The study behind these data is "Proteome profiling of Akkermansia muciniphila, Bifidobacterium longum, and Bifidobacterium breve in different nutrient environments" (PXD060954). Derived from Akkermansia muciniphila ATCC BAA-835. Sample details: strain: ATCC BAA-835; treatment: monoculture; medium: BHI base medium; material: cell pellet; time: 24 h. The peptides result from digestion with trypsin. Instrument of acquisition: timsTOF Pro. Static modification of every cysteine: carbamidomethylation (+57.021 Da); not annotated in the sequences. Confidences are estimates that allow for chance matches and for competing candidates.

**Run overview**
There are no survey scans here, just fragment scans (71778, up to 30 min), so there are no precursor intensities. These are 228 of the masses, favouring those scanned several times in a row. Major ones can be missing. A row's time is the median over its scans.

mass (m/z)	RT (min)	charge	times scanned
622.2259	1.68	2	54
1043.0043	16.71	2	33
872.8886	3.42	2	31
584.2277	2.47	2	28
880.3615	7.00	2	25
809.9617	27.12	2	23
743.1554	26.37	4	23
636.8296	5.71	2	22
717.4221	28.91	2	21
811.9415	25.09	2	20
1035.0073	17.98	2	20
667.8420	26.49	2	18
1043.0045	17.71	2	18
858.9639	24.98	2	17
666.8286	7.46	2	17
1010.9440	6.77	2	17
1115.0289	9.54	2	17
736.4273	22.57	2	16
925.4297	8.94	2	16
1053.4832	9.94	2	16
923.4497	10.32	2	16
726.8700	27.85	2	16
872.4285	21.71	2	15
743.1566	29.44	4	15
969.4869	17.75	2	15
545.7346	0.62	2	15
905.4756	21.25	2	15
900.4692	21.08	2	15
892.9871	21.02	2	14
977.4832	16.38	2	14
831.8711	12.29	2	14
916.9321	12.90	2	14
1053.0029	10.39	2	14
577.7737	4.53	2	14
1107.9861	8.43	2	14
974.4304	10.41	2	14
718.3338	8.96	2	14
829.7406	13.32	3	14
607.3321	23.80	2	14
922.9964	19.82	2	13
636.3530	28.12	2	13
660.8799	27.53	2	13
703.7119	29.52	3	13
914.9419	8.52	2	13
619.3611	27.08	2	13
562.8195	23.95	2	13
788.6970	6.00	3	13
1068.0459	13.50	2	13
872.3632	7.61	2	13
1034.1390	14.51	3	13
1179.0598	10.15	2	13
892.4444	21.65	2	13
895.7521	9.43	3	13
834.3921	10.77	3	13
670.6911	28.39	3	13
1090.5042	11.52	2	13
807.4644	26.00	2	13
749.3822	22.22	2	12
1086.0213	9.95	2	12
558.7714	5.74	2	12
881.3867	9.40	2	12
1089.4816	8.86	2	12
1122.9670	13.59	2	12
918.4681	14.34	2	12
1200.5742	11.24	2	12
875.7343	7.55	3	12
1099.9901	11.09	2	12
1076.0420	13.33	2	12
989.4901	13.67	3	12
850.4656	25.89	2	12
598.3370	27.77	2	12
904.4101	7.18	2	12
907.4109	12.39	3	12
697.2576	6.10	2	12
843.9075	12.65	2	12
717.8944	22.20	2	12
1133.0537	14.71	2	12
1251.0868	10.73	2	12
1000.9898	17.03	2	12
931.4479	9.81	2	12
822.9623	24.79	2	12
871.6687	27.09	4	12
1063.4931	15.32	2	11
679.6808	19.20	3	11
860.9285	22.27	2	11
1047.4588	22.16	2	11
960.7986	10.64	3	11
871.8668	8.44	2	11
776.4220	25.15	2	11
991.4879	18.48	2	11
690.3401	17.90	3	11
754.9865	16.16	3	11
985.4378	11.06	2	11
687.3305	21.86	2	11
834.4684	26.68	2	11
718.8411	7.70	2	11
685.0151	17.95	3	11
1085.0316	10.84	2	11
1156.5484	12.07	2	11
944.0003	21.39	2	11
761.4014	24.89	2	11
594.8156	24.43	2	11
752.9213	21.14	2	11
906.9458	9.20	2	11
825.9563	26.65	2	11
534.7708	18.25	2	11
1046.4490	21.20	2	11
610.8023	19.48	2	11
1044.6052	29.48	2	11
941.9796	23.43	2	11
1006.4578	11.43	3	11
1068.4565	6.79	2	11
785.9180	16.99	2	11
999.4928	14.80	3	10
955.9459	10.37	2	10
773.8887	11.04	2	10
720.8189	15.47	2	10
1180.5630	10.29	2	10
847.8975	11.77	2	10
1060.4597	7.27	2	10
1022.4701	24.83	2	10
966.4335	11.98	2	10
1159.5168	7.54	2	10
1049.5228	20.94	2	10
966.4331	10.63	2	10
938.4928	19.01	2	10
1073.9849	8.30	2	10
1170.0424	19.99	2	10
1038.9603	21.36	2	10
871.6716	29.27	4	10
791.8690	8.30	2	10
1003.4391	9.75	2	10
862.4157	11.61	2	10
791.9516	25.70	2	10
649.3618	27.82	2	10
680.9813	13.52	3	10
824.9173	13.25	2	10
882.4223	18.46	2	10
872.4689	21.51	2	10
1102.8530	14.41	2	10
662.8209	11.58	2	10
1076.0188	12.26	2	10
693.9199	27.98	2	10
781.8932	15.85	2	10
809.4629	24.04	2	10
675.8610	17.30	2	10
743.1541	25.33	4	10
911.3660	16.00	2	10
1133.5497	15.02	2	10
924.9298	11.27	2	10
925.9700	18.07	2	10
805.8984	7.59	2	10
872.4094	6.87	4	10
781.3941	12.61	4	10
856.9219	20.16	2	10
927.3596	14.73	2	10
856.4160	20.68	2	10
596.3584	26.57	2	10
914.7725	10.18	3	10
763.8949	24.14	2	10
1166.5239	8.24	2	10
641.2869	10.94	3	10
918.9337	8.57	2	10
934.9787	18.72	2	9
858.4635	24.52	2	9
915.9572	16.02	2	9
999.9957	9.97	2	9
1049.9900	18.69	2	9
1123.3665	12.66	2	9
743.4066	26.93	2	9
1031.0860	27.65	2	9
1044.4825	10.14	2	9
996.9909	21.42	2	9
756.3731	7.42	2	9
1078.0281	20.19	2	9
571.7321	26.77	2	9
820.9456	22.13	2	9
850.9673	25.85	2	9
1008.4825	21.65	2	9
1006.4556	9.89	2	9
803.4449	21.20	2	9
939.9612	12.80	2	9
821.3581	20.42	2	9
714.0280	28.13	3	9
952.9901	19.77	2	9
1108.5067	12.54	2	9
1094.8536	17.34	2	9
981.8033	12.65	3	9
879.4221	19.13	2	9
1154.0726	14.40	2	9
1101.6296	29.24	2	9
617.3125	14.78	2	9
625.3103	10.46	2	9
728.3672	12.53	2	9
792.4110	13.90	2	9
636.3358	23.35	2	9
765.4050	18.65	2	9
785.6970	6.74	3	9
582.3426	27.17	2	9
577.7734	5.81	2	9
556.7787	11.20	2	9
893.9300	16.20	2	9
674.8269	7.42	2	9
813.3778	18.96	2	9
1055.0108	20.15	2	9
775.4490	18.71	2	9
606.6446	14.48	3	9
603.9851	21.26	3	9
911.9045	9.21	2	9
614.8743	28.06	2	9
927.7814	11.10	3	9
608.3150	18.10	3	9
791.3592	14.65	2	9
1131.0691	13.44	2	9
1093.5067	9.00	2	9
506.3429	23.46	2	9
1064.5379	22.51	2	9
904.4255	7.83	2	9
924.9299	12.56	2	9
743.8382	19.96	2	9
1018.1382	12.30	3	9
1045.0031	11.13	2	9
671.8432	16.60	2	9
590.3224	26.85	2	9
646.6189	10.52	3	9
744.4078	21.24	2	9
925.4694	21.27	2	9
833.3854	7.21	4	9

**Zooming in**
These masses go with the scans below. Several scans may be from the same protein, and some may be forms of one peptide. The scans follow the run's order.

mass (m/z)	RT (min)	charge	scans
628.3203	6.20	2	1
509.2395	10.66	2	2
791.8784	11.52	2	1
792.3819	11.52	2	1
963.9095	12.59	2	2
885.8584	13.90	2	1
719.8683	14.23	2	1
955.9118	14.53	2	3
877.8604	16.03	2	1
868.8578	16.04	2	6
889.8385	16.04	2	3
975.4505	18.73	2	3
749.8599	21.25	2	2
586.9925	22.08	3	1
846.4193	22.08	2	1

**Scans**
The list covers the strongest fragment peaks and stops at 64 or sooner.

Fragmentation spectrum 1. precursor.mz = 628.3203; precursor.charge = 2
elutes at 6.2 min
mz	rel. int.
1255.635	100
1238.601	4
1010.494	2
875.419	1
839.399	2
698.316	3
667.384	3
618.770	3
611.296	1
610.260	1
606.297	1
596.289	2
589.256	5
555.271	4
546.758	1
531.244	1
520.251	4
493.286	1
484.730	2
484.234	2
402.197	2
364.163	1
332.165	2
Peak labels: 667.384: y6 | 589.256: b5 | 839.399: b7 +HL | 484.234: b8++ +Q | 555.271: b10++ +AA | 546.758: b10-NH3++ | 1255.635: precursor
Plausible peptides:
- SRTEDHLQAAK 0.85
Source protein: Uncharacterized Fe-S center protein, putative ferredoxin (Amuc_1799, B2UN06)

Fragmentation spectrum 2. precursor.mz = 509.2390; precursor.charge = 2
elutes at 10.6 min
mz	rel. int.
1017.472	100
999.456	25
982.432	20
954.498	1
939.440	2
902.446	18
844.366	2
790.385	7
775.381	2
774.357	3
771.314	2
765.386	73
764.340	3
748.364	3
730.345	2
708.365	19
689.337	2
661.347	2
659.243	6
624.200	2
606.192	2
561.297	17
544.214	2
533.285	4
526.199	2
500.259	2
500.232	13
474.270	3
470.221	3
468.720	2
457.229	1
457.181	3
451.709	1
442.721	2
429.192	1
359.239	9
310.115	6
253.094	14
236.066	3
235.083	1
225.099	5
Peak labels: 359.239: y3 +IAR | 474.270: y4 +D | 561.297: y5 +S | 708.365: y6 +F | 765.386: y7 +G | 902.446: y8 +H | 253.094: b2 +DH | 310.115: b3 +G | 457.181: b4 +F | 544.214: b5 +S | 659.243: b6 +D | 748.364: y7-NH3 | 442.721: y8-H2O++ | 235.083: b2-H2O | 526.199: b5-H2O | 225.099: a2 | 500.232: precursor-H2O++ | 1017.472: precursor
Plausible peptides:
- DHGFSDIAR 0.99
Source protein: Uncharacterized Fe-S center protein, putative ferredoxin (Amuc_1799, B2UN06)

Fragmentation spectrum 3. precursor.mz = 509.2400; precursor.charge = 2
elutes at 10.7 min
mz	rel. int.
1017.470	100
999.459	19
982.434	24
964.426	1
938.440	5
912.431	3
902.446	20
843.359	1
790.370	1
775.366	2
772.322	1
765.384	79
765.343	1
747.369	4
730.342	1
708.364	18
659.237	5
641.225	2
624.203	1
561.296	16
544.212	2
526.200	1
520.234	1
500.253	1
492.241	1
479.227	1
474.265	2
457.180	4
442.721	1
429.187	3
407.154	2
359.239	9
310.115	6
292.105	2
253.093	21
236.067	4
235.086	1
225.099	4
Same precursor as scan 2 and at about the same time. Recurring here: that scan's b5, b6, y3, y4, y5, y6, y7 and y8.
Peak labels: 359.239: y3 +IAR | 474.265: y4 +D | 561.296: y5 +S | 708.364: y6 +F | 765.384: y7 +G | 902.446: y8 +H | 253.093: b2 +DH | 310.115: b3 +G | 457.180: b4 +F | 544.212: b5 +S | 659.237: b6 +D | 772.322: b7 +I | 843.359: b8 +A | 747.369: y7-H2O | 442.721: y8-H2O++ | 292.105: b3-H2O | 526.200: b5-H2O | 641.225: b6-H2O | 225.099: a2 | 429.187: a4 | 1017.470: precursor | 407.154: internal GFSD
Plausible peptides:
- DHGFSDIAR 0.99
Source protein: Uncharacterized Fe-S center protein, putative ferredoxin (Amuc_1799, B2UN06)

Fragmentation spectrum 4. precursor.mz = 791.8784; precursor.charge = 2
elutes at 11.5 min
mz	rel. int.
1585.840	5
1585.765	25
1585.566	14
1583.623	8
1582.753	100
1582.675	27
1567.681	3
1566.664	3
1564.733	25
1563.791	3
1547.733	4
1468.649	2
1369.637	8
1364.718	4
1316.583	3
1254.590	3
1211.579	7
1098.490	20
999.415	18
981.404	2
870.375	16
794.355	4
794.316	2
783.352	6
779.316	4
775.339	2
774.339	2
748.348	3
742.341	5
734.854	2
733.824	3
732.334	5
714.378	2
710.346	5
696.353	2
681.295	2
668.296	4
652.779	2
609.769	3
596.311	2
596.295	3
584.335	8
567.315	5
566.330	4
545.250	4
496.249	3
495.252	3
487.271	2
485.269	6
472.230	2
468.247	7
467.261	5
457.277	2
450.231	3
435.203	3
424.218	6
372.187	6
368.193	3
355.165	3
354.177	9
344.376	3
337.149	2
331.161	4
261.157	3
Peak labels: 261.157: y3 +GGK | 424.218: y4 +Y | 495.252: y5 +A | 596.311: y6 +T | 710.346: y7 +N | 870.375: y8 +C | 999.415: y9 +E | 1098.490: y10 +V | 1211.579: y11 +I | 1369.637: y13 +GT | 742.341: y14++ +N | 372.187: b4 | 485.269: b5 +I | 584.335: b6 +V | 981.404: y9-H2O | 733.824: y14-NH3++ | 354.177: b4-H2O | 355.165: b4-NH3 | 467.261: b5-H2O | 468.247: b5-NH3 | 566.330: b6-H2O | 567.315: b6-NH3 | 696.353: b7-NH3 | 457.277: a5 | 783.352: precursor-NH3++ | 1582.753: precursor
Plausible peptides:
- VNGTIVECNTAYGGK 0.99
Source protein: Uncharacterized Fe-S center protein, putative ferredoxin (Amuc_1799, B2UN06)

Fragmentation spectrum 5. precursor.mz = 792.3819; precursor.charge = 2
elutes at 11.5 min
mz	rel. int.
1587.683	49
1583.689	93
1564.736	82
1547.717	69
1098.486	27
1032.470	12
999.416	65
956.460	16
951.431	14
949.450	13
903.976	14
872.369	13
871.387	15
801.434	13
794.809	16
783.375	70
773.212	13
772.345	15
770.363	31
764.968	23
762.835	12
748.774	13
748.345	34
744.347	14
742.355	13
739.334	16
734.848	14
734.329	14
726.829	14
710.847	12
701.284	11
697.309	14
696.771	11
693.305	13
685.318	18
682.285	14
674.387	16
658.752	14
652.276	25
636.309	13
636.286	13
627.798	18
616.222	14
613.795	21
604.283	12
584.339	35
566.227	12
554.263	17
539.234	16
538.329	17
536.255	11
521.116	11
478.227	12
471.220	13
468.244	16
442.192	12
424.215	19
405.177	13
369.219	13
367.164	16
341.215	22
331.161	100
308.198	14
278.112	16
Peak labels: 424.215: y4 | 999.416: y9 | 1098.486: y10 +V | 685.318: y13++ +GTI | 742.355: y14++ +N | 584.339: b6 | 478.227: y5-NH3 | 468.244: b5-NH3 | 783.375: precursor-NH3++
Plausible peptides:
- VNGTIVECNTAYGGK via the M+1 peak 0.60
Source protein: Uncharacterized Fe-S center protein, putative ferredoxin (Amuc_1799, B2UN06), if the peptide is right

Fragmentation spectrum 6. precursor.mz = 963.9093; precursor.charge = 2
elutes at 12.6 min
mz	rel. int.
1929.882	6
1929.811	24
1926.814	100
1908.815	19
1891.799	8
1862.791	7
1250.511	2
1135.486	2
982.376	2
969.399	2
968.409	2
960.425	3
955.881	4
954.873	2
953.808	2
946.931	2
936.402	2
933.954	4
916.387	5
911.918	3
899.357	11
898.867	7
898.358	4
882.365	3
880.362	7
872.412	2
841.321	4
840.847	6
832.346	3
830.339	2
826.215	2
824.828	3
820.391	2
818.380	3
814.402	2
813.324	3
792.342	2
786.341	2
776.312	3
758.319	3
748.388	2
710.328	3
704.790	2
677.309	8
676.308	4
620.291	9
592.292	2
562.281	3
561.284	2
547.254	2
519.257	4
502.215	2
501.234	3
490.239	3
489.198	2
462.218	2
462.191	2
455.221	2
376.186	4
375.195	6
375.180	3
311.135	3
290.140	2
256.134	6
Peak labels: 375.180: y3 +QDL | 462.218: y4 +S | 620.291: y6 +TG | 677.309: y7 +G | 792.342: y8 +D | 960.425: y10 +PA | 490.239: b4 | 561.284: b5 +A | 676.308: b6 +D | 880.362: b8 +GM(ox) | 1135.486: b11 +SPA | 1250.511: b12 +D | 704.790: b14++ +GT | 840.847: b17++ +GSQ | 898.358: b18++ +D | 501.234: y5-H2O | 502.215: y5-NH3 | 832.346: b17-NH3++ | 1926.814: precursor | 898.867: b18++ isotope
Plausible peptides:
- RFGEADGM(ox)SPADGTGSQDL 0.99
Source protein: Uncharacterized protein (Amuc_1394, B2UKU5)

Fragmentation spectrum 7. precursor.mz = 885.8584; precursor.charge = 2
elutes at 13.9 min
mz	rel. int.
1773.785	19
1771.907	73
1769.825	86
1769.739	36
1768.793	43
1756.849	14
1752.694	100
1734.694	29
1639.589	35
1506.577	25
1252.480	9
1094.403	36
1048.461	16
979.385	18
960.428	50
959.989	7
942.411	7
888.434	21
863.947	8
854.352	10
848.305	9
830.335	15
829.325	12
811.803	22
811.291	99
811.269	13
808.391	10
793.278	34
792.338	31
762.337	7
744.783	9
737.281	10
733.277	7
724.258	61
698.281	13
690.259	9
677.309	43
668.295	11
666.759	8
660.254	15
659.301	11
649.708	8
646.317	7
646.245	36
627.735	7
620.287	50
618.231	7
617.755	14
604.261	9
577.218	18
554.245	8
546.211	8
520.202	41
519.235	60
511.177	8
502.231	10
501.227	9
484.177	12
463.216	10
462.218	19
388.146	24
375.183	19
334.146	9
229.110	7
Relative to scan 6, the neutral mass is about 156.10 Da lighter. Shared peaks include scan 6's y3, y4, y6, y7, y8 and y10. Moved by the same mass: scan 6's b4 to 334.146 (b3 here), b6 to 520.202 (b5 here), b8 to 724.258 (b7 here), b11 to 979.385 (b10 here), b12 to 1094.403 (b11 here).
Peak labels: 375.183: y3 +QDL | 462.218: y4 +S | 519.235: y5 +G | 620.287: y6 +T | 677.309: y7 +G | 792.338: y8 +D | 960.428: y10 +PA | 334.146: b3 +FGE | 520.202: b5 +AD | 577.218: b6 +G | 724.258: b7 +M(ox) | 811.291: b8 +S | 979.385: b10 +PA | 1094.403: b11 +D | 1252.480: b13 +GT | 1639.589: b17 | 501.227: y5-H2O | 659.301: y7-H2O | 942.411: y10-H2O | 793.278: b8-H2O | 1506.577: b16-H2O | 388.146: internal GSQD
Plausible peptides:
- FGEADGM(ox)SPADGTGSQDL 0.99
Source protein: Uncharacterized protein (Amuc_1394, B2UKU5)

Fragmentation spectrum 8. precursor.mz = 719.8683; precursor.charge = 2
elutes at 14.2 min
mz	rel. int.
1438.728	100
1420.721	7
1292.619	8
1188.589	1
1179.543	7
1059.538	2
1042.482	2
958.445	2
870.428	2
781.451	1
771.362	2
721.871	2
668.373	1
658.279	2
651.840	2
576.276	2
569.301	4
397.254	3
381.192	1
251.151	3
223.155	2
Peak labels: 397.254: y3 +HLK | 569.301: y5 +GD | 668.373: y6 +V | 781.451: y7 +I | 1059.538: y9 +YD | 1188.589: y10 +E | 251.151: b2 +HL | 658.279: b5 +EYD | 771.362: b6 +I | 870.428: b7 +V | 1042.482: b9 +GD | 1179.543: b10 +H | 1292.619: b11 +L | 223.155: a2 | 1438.728: precursor
Plausible peptides:
- HLEYDIVGDHLK 0.99
Source protein: Uncharacterized Fe-S center protein, putative ferredoxin (Amuc_1799, B2UN06)

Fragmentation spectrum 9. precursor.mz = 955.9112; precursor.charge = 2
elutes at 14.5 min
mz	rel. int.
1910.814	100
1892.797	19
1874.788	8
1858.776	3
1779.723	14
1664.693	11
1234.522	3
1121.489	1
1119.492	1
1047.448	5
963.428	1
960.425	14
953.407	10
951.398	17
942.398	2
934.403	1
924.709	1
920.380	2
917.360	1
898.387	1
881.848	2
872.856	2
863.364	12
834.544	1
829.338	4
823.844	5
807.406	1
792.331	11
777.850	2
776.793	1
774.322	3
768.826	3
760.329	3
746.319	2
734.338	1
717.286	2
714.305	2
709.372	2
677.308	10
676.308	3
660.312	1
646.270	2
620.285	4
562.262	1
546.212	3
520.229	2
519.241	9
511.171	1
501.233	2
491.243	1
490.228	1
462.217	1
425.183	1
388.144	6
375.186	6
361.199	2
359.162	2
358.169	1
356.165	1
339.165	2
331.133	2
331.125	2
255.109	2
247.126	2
Against scan 6, the neutral mass is about 16.00 Da lighter. Recurring here: that scan's b6, y3, y4, y6, y7, y8 and y10. Moved by the same mass: scan 6's b11 to 1119.492, b12 to 1234.522.
Peak labels: 247.126: y2 +DL | 375.186: y3 +Q | 462.217: y4 +S | 519.241: y5 +G | 620.285: y6 +T | 677.308: y7 +G | 792.331: y8 +D | 863.364: y9 +A | 960.425: y10 +P | 1047.448: y11 +S | 361.199: b3 +RFG | 676.308: b6 +EAD | 951.398: b9 +GMS | 1119.492: b11 +PA | 1234.522: b12 +D | 646.270: b13++ +G | 768.826: b16++ +TGS | 1664.693: b17 +Q | 1779.723: b18 +D | 501.233: y5-H2O | 774.322: y8-H2O | 942.398: y10-H2O | 823.844: b17-H2O++ | 881.848: b18-NH3++ | 1910.814: precursor | 331.125: internal SQD | 388.144: internal GSQD
Plausible peptides:
- RFGEADGMSPADGTGSQDL 0.99
Source protein: Uncharacterized protein (Amuc_1394, B2UKU5)

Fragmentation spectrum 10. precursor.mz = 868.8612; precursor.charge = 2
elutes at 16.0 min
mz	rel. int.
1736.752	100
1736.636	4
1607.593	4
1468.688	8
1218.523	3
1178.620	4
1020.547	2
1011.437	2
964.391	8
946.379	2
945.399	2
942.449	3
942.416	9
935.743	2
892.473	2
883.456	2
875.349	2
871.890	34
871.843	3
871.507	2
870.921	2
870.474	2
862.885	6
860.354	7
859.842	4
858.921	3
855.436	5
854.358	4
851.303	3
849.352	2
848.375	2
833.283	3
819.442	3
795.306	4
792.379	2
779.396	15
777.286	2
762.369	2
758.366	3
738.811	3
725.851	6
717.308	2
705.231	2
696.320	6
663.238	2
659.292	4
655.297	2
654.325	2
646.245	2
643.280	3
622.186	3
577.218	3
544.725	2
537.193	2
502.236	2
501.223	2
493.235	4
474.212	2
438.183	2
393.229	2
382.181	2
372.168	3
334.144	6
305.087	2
Peak labels: 501.223: y5 | 659.292: y7 +GT | 942.416: y10 +PAD | 334.144: b3 +FGE | 577.218: b6 +ADG | 795.306: b8 +MS | 1011.437: y11-H2O | 777.286: b8-H2O | 859.842: precursor-H2O++ | 860.354: precursor-NH3++
Plausible peptides:
- FGEADGMSPADGTGS(-h2o)QDL 0.15
- FGEADGMSPADGTGSQD(-h2o)L 0.10
- FGEADGMSPADGT(-h2o)GSQDL 0.10
Source protein: Uncharacterized protein (Amuc_1394, B2UKU5), if the peptide is right

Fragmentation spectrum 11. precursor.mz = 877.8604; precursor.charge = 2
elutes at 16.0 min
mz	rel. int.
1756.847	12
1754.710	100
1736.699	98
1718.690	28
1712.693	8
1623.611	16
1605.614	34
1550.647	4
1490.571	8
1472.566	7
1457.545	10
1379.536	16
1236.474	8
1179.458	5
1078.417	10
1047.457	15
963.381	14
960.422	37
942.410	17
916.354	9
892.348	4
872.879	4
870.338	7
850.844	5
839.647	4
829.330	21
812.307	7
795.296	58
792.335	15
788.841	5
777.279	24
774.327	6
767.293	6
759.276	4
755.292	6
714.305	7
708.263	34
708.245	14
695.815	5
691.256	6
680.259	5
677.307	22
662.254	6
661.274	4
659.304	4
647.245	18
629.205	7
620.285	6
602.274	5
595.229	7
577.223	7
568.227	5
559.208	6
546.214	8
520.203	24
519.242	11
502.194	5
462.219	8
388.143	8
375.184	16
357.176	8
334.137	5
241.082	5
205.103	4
Compared with scan 7, the neutral mass is about 16.00 Da lighter. Shared peaks include scan 7's b6, y3, y4, y5, y6, y7, y8 and y10. Shifted by that mass: that scan's b7 to 708.263, b8 to 795.296, b10 to 963.381, b11 to 1078.417, b13 to 1236.474.
Peak labels: 375.184: y3 +QDL | 462.219: y4 +S | 519.242: y5 +G | 620.285: y6 +T | 677.307: y7 +G | 792.335: y8 +D | 960.422: y10 +PA | 1047.457: y11 +S | 334.137: b3 +FGE | 520.203: b5 +AD | 577.223: b6 +G | 708.263: b7 +M | 795.296: b8 +S | 892.348: b9 +P | 963.381: b10 +A | 1078.417: b11 +D | 1236.474: b13 +GT | 1623.611: b17 | 357.176: y3-H2O | 602.274: y6-H2O | 659.304: y7-H2O | 774.327: y8-H2O | 942.410: y10-H2O | 502.194: b5-H2O | 559.208: b6-H2O | 777.279: b8-H2O | 1490.571: b16-H2O | 1605.614: b17-H2O | 1754.710: precursor | 388.143: internal GSQD
Plausible peptides:
- FGEADGMSPADGTGSQDL 0.99
Source protein: Uncharacterized protein (Amuc_1394, B2UKU5)

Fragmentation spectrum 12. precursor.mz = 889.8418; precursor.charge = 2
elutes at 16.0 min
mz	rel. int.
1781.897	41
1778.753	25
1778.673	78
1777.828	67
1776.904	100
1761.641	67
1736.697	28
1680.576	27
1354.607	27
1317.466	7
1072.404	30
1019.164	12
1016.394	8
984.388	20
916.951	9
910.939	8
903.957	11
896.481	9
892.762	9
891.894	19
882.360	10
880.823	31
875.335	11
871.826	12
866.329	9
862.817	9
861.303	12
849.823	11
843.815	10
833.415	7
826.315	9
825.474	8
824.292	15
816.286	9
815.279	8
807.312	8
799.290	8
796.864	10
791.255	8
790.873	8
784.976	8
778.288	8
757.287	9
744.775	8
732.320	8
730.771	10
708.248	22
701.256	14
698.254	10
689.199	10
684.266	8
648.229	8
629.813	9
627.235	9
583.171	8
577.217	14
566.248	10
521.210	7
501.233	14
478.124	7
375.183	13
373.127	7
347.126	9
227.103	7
Peak labels: 375.183: y3 +QDL | 816.286: y8 | 984.388: y10 +PA | 577.217: b6 | 708.248: b7 +M | 1317.466: b14 | 501.233: y5-H2O | 880.823: precursor-H2O++
Plausible peptides:
- FGEADGMSPADGTGSQDL plus an aluminium ion in place of three protons (+23.958 Da), site not determined 0.40
Source protein: Uncharacterized protein (Amuc_1394, B2UKU5), if the peptide is right

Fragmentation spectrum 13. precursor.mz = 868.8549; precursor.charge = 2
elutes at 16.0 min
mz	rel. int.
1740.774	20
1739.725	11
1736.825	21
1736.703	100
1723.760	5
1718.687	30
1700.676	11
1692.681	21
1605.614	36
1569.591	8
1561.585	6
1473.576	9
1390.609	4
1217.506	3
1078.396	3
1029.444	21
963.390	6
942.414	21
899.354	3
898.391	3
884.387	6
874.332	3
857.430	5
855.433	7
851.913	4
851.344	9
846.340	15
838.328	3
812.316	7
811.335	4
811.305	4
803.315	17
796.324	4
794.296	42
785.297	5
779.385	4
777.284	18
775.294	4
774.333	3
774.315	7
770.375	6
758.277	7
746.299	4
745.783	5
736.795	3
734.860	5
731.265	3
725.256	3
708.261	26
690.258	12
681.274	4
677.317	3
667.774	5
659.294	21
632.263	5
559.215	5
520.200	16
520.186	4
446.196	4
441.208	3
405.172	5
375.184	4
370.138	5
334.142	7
Peak labels: 375.184: y3 +QDL | 659.294: y7 | 774.333: y8 +D | 942.414: y10 +PA | 1029.444: y11 +S | 1217.506: y13 +GM | 334.142: b3 +FGE | 405.172: b4 +A | 520.200: b5 +D | 708.261: b7 +GM | 963.390: b10 +SPA | 1078.396: b11 +D | 1605.614: b17 | 559.215: b6-H2O | 690.258: b7-H2O | 777.284: b8-H2O | 874.332: b9-H2O | 1473.576: b16-NH3 | 1736.703: precursor
Plausible peptides:
- FGEADGMSPADGT(-h2o)GSQDL 0.45
- FGEADGMSPADGTGS(-h2o)QDL 0.35
Source protein: Uncharacterized protein (Amuc_1394, B2UKU5), if the peptide is right

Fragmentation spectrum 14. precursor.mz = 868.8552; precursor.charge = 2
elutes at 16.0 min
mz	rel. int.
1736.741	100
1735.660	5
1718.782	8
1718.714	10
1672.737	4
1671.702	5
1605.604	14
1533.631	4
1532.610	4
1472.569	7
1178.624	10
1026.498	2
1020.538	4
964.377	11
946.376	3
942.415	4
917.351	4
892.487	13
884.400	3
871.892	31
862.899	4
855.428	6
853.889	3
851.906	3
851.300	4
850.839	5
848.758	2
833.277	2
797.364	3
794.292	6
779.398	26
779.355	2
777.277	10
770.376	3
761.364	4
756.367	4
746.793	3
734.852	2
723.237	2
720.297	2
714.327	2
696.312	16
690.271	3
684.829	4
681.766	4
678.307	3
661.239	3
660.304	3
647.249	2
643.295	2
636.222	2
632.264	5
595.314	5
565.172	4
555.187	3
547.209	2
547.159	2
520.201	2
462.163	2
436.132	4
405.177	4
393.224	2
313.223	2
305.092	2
Peak labels: 942.415: y10 | 1532.610: y16 | 405.177: b4 | 520.201: b5 +D | 1605.604: b17 | 777.277: b8-H2O | 1472.569: b16-H2O
Plausible peptides:
- FGEADGMSPADGTGS(-h2o)QDL 0.15
- FGEADGMSPADGT(-h2o)GSQDL 0.10
- FGEADGMSPAD(-h2o)GTGSQDL 0.05
Source protein: Uncharacterized protein (Amuc_1394, B2UKU5), if the peptide is right

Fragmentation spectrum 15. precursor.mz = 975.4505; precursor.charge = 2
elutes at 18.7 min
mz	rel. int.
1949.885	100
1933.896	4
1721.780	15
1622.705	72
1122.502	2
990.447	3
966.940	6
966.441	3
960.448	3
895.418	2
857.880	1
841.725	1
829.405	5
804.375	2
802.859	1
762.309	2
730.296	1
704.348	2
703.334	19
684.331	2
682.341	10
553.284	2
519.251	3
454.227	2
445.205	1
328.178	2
Peak labels: 519.251: y4 | 703.334: y6 +PS | 804.375: y7 +T | 990.447: y9 +EG | 1622.705: y15 | 1721.780: y16 +V | 682.341: b7 | 829.405: b8 +F | 960.448: b9 +M | 802.859: y15-H2O++ | 966.441: precursor-H2O++ | 966.940: precursor-NH3++ | 1949.885: precursor
Plausible peptides:
- IDVPGAEFMEGTPSSEQR 0.90
Source protein: Biopolymer transport protein ExbD/TolR (Amuc_1866, B2UN69)

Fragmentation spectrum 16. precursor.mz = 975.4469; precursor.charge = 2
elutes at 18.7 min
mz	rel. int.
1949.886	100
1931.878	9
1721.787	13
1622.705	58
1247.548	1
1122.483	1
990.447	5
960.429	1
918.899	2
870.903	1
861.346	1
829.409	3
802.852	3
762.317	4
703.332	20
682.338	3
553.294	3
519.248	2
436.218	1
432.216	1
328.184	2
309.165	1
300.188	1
Same precursor as scan 15 and at about the same time. The peaks in common include that scan's b7, b8, b9, y4, y6, y9, y15 and y16.
Peak labels: 432.216: y3 +EQR | 519.248: y4 +S | 703.332: y6 +PS | 990.447: y9 +EGT | 1622.705: y15 | 1721.787: y16 +V | 918.899: y17++ +D | 328.184: b3 +IDV | 553.294: b6 +PGA | 682.338: b7 +E | 829.409: b8 +F | 960.429: b9 +M | 1247.548: b12 +EGT | 802.852: y15-H2O++ | 300.188: a3 | 1949.886: precursor
Plausible peptides:
- IDVPGAEFMEGTPSSEQR 0.99
Source protein: Biopolymer transport protein ExbD/TolR (Amuc_1866, B2UN69)

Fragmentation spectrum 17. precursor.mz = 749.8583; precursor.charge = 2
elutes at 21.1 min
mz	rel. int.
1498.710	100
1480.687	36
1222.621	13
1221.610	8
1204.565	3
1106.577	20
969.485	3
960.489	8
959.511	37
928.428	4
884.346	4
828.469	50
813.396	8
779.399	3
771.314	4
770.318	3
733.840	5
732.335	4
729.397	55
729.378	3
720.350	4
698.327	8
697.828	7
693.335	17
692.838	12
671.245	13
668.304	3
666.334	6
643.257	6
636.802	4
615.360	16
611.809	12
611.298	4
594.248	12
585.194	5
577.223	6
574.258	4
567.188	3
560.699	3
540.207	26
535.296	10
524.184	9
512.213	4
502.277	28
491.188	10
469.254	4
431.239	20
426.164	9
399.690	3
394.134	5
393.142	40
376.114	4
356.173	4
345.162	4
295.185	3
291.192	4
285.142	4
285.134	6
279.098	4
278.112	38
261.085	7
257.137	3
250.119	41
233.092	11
Peak labels: 431.239: y3 +HFK | 502.277: y4 +A | 615.360: y5 +L | 729.397: y6 +N | 828.469: y7 +V | 959.511: y8 +M | 1106.577: y9 +F | 1221.610: y10 +D | 611.298: y10++ | 692.838: y11++ +Y | 278.112: b2 +NY | 393.142: b3 +D | 540.207: b4 +F | 671.245: b5 +M | 770.318: b6 +V | 1204.565: y10-NH3 | 261.085: b2-NH3 | 376.114: b3-NH3 | 250.119: a2 | 512.213: a4 | 643.257: a5 | 1498.710: precursor | 257.137: internal HF-CO | 279.098: internal YD | 285.134: internal HF | 356.173: internal AHF | 426.164: internal YDF | 469.254: internal LAHF | 693.335: y11++ isotope
Plausible peptides:
- NYDFMVNLAHFK 0.99
Source protein: Uncharacterized Fe-S center protein, putative ferredoxin (Amuc_1799, B2UN06)

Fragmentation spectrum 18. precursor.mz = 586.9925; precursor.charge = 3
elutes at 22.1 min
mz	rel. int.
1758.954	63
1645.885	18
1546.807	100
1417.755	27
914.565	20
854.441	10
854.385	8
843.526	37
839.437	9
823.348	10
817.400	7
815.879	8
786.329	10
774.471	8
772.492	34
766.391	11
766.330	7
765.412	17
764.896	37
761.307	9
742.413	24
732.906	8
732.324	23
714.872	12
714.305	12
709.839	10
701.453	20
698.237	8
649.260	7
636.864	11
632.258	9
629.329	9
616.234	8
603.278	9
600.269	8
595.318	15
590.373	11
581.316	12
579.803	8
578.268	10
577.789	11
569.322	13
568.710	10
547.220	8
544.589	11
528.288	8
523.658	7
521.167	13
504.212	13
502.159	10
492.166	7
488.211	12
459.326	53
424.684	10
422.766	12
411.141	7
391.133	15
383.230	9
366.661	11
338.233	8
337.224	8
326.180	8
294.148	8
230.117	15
Peak labels: 459.326: y4 | 701.453: y6 +LE | 772.492: y7 +A | 843.526: y8 +A | 914.565: y9 +A | 1417.755: y13 | 1546.807: y14 +E | 1645.885: y15 +V | 603.278: b5 | 732.324: b6 +E | 764.896: y14-H2O++ | 714.305: b6-H2O | 581.316: precursor-NH3+++ | 1758.954: precursor | 504.212: internal M(ox)NEL
Plausible peptides:
- LVEM(ox)NELAAALEALKK 0.99
Source protein: Biopolymer transport protein ExbD/TolR (Amuc_1866, B2UN69)

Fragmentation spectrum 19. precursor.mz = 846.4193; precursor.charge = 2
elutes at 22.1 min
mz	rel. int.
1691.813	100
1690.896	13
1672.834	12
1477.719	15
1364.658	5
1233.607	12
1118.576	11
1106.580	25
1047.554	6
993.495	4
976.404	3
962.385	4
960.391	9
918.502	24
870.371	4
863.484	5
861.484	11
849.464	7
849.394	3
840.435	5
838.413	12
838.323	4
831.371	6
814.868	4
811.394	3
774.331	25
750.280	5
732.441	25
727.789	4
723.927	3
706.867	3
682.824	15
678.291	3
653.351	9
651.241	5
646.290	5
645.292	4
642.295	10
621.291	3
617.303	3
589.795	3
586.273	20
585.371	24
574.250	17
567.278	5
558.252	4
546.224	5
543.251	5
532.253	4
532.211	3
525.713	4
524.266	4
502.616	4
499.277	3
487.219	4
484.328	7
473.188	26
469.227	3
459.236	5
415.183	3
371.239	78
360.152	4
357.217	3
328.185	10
Peak labels: 371.239: y3 +PVR | 484.328: y4 +I | 585.371: y5 +T | 732.441: y6 +F | 861.484: y7 +E | 918.502: y8 +G | 1047.554: y9 +E | 1118.576: y10 +A | 1233.607: y11 +D | 617.303: y11++ | 1364.658: y12 +M | 682.824: y12++ | 1477.719: y13 +I | 328.185: b3 +VDI | 459.236: b4 +M | 574.250: b5 +D | 645.292: b6 +A | 774.331: b7 +E | 831.371: b8 +G | 960.391: b9 +E
Plausible peptides:
- VDIMDAEGEFTIPVR 0.99
Source protein: Uncharacterized Fe-S center protein, putative ferredoxin (Amuc_1799, B2UN06)

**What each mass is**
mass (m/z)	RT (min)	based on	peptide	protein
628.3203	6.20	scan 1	SRTEDHLQAAK	Uncharacterized Fe-S center protein, putative ferredoxin (B2UN06)
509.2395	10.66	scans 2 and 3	DHGFSDIAR	Uncharacterized Fe-S center protein, putative ferredoxin (B2UN06)
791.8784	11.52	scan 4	VNGTIVECNTAYGGK	Uncharacterized Fe-S center protein, putative ferredoxin (B2UN06)
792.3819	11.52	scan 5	VNGTIVECNTAYGGK via the M+1 peak (uncertain)	Uncharacterized Fe-S center protein, putative ferredoxin (B2UN06), if the peptide is right
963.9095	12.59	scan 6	RFGEADGM(ox)SPADGTGSQDL	Uncharacterized protein (B2UKU5)
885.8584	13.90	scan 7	FGEADGM(ox)SPADGTGSQDL	Uncharacterized protein (B2UKU5)
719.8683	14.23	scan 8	HLEYDIVGDHLK	Uncharacterized Fe-S center protein, putative ferredoxin (B2UN06)
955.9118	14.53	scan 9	RFGEADGMSPADGTGSQDL	Uncharacterized protein (B2UKU5)
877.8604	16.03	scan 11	FGEADGMSPADGTGSQDL	Uncharacterized protein (B2UKU5)
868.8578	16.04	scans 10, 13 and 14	FGEADGMSPADGT(-h2o)GSQDL (only a guess)	Uncharacterized protein (B2UKU5), if the peptide is right
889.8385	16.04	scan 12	FGEADGMSPADGTGSQDL with an aluminium ion in place of three protons (+23.958 Da); the site is not settled (only a guess)	Uncharacterized protein (B2UKU5), if the peptide is right
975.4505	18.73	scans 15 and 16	IDVPGAEFMEGTPSSEQR	Biopolymer transport protein ExbD/TolR (B2UN69)
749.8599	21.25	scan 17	NYDFMVNLAHFK	Uncharacterized Fe-S center protein, putative ferredoxin (B2UN06)
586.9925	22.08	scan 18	LVEM(ox)NELAAALEALKK	Biopolymer transport protein ExbD/TolR (B2UN69)
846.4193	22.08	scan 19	VDIMDAEGEFTIPVR	Uncharacterized Fe-S center protein, putative ferredoxin (B2UN06)

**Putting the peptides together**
- Scans 1, 2, 3, 4, 8, 17 and 19: 6 peptides of Uncharacterized Fe-S center protein, putative ferredoxin (Amuc_1799, B2UN06). These scans cover residues 93-107, 109-143 and 147-170 of its 335 residues. Scan 5 may belong here too.
- Scans 6, 7, 9 and 11: 2 peptides of Uncharacterized protein (Amuc_1394, B2UKU5). These scans cover residues 133-151 of its 151 residues. Scans 10, 12, 13 and 14 may belong here too.
- Scans 15, 16 and 18: 2 peptides of Biopolymer transport protein ExbD/TolR (Amuc_1866, B2UN69). These scans cover residues 44-61 and 78-93 of its 142 residues.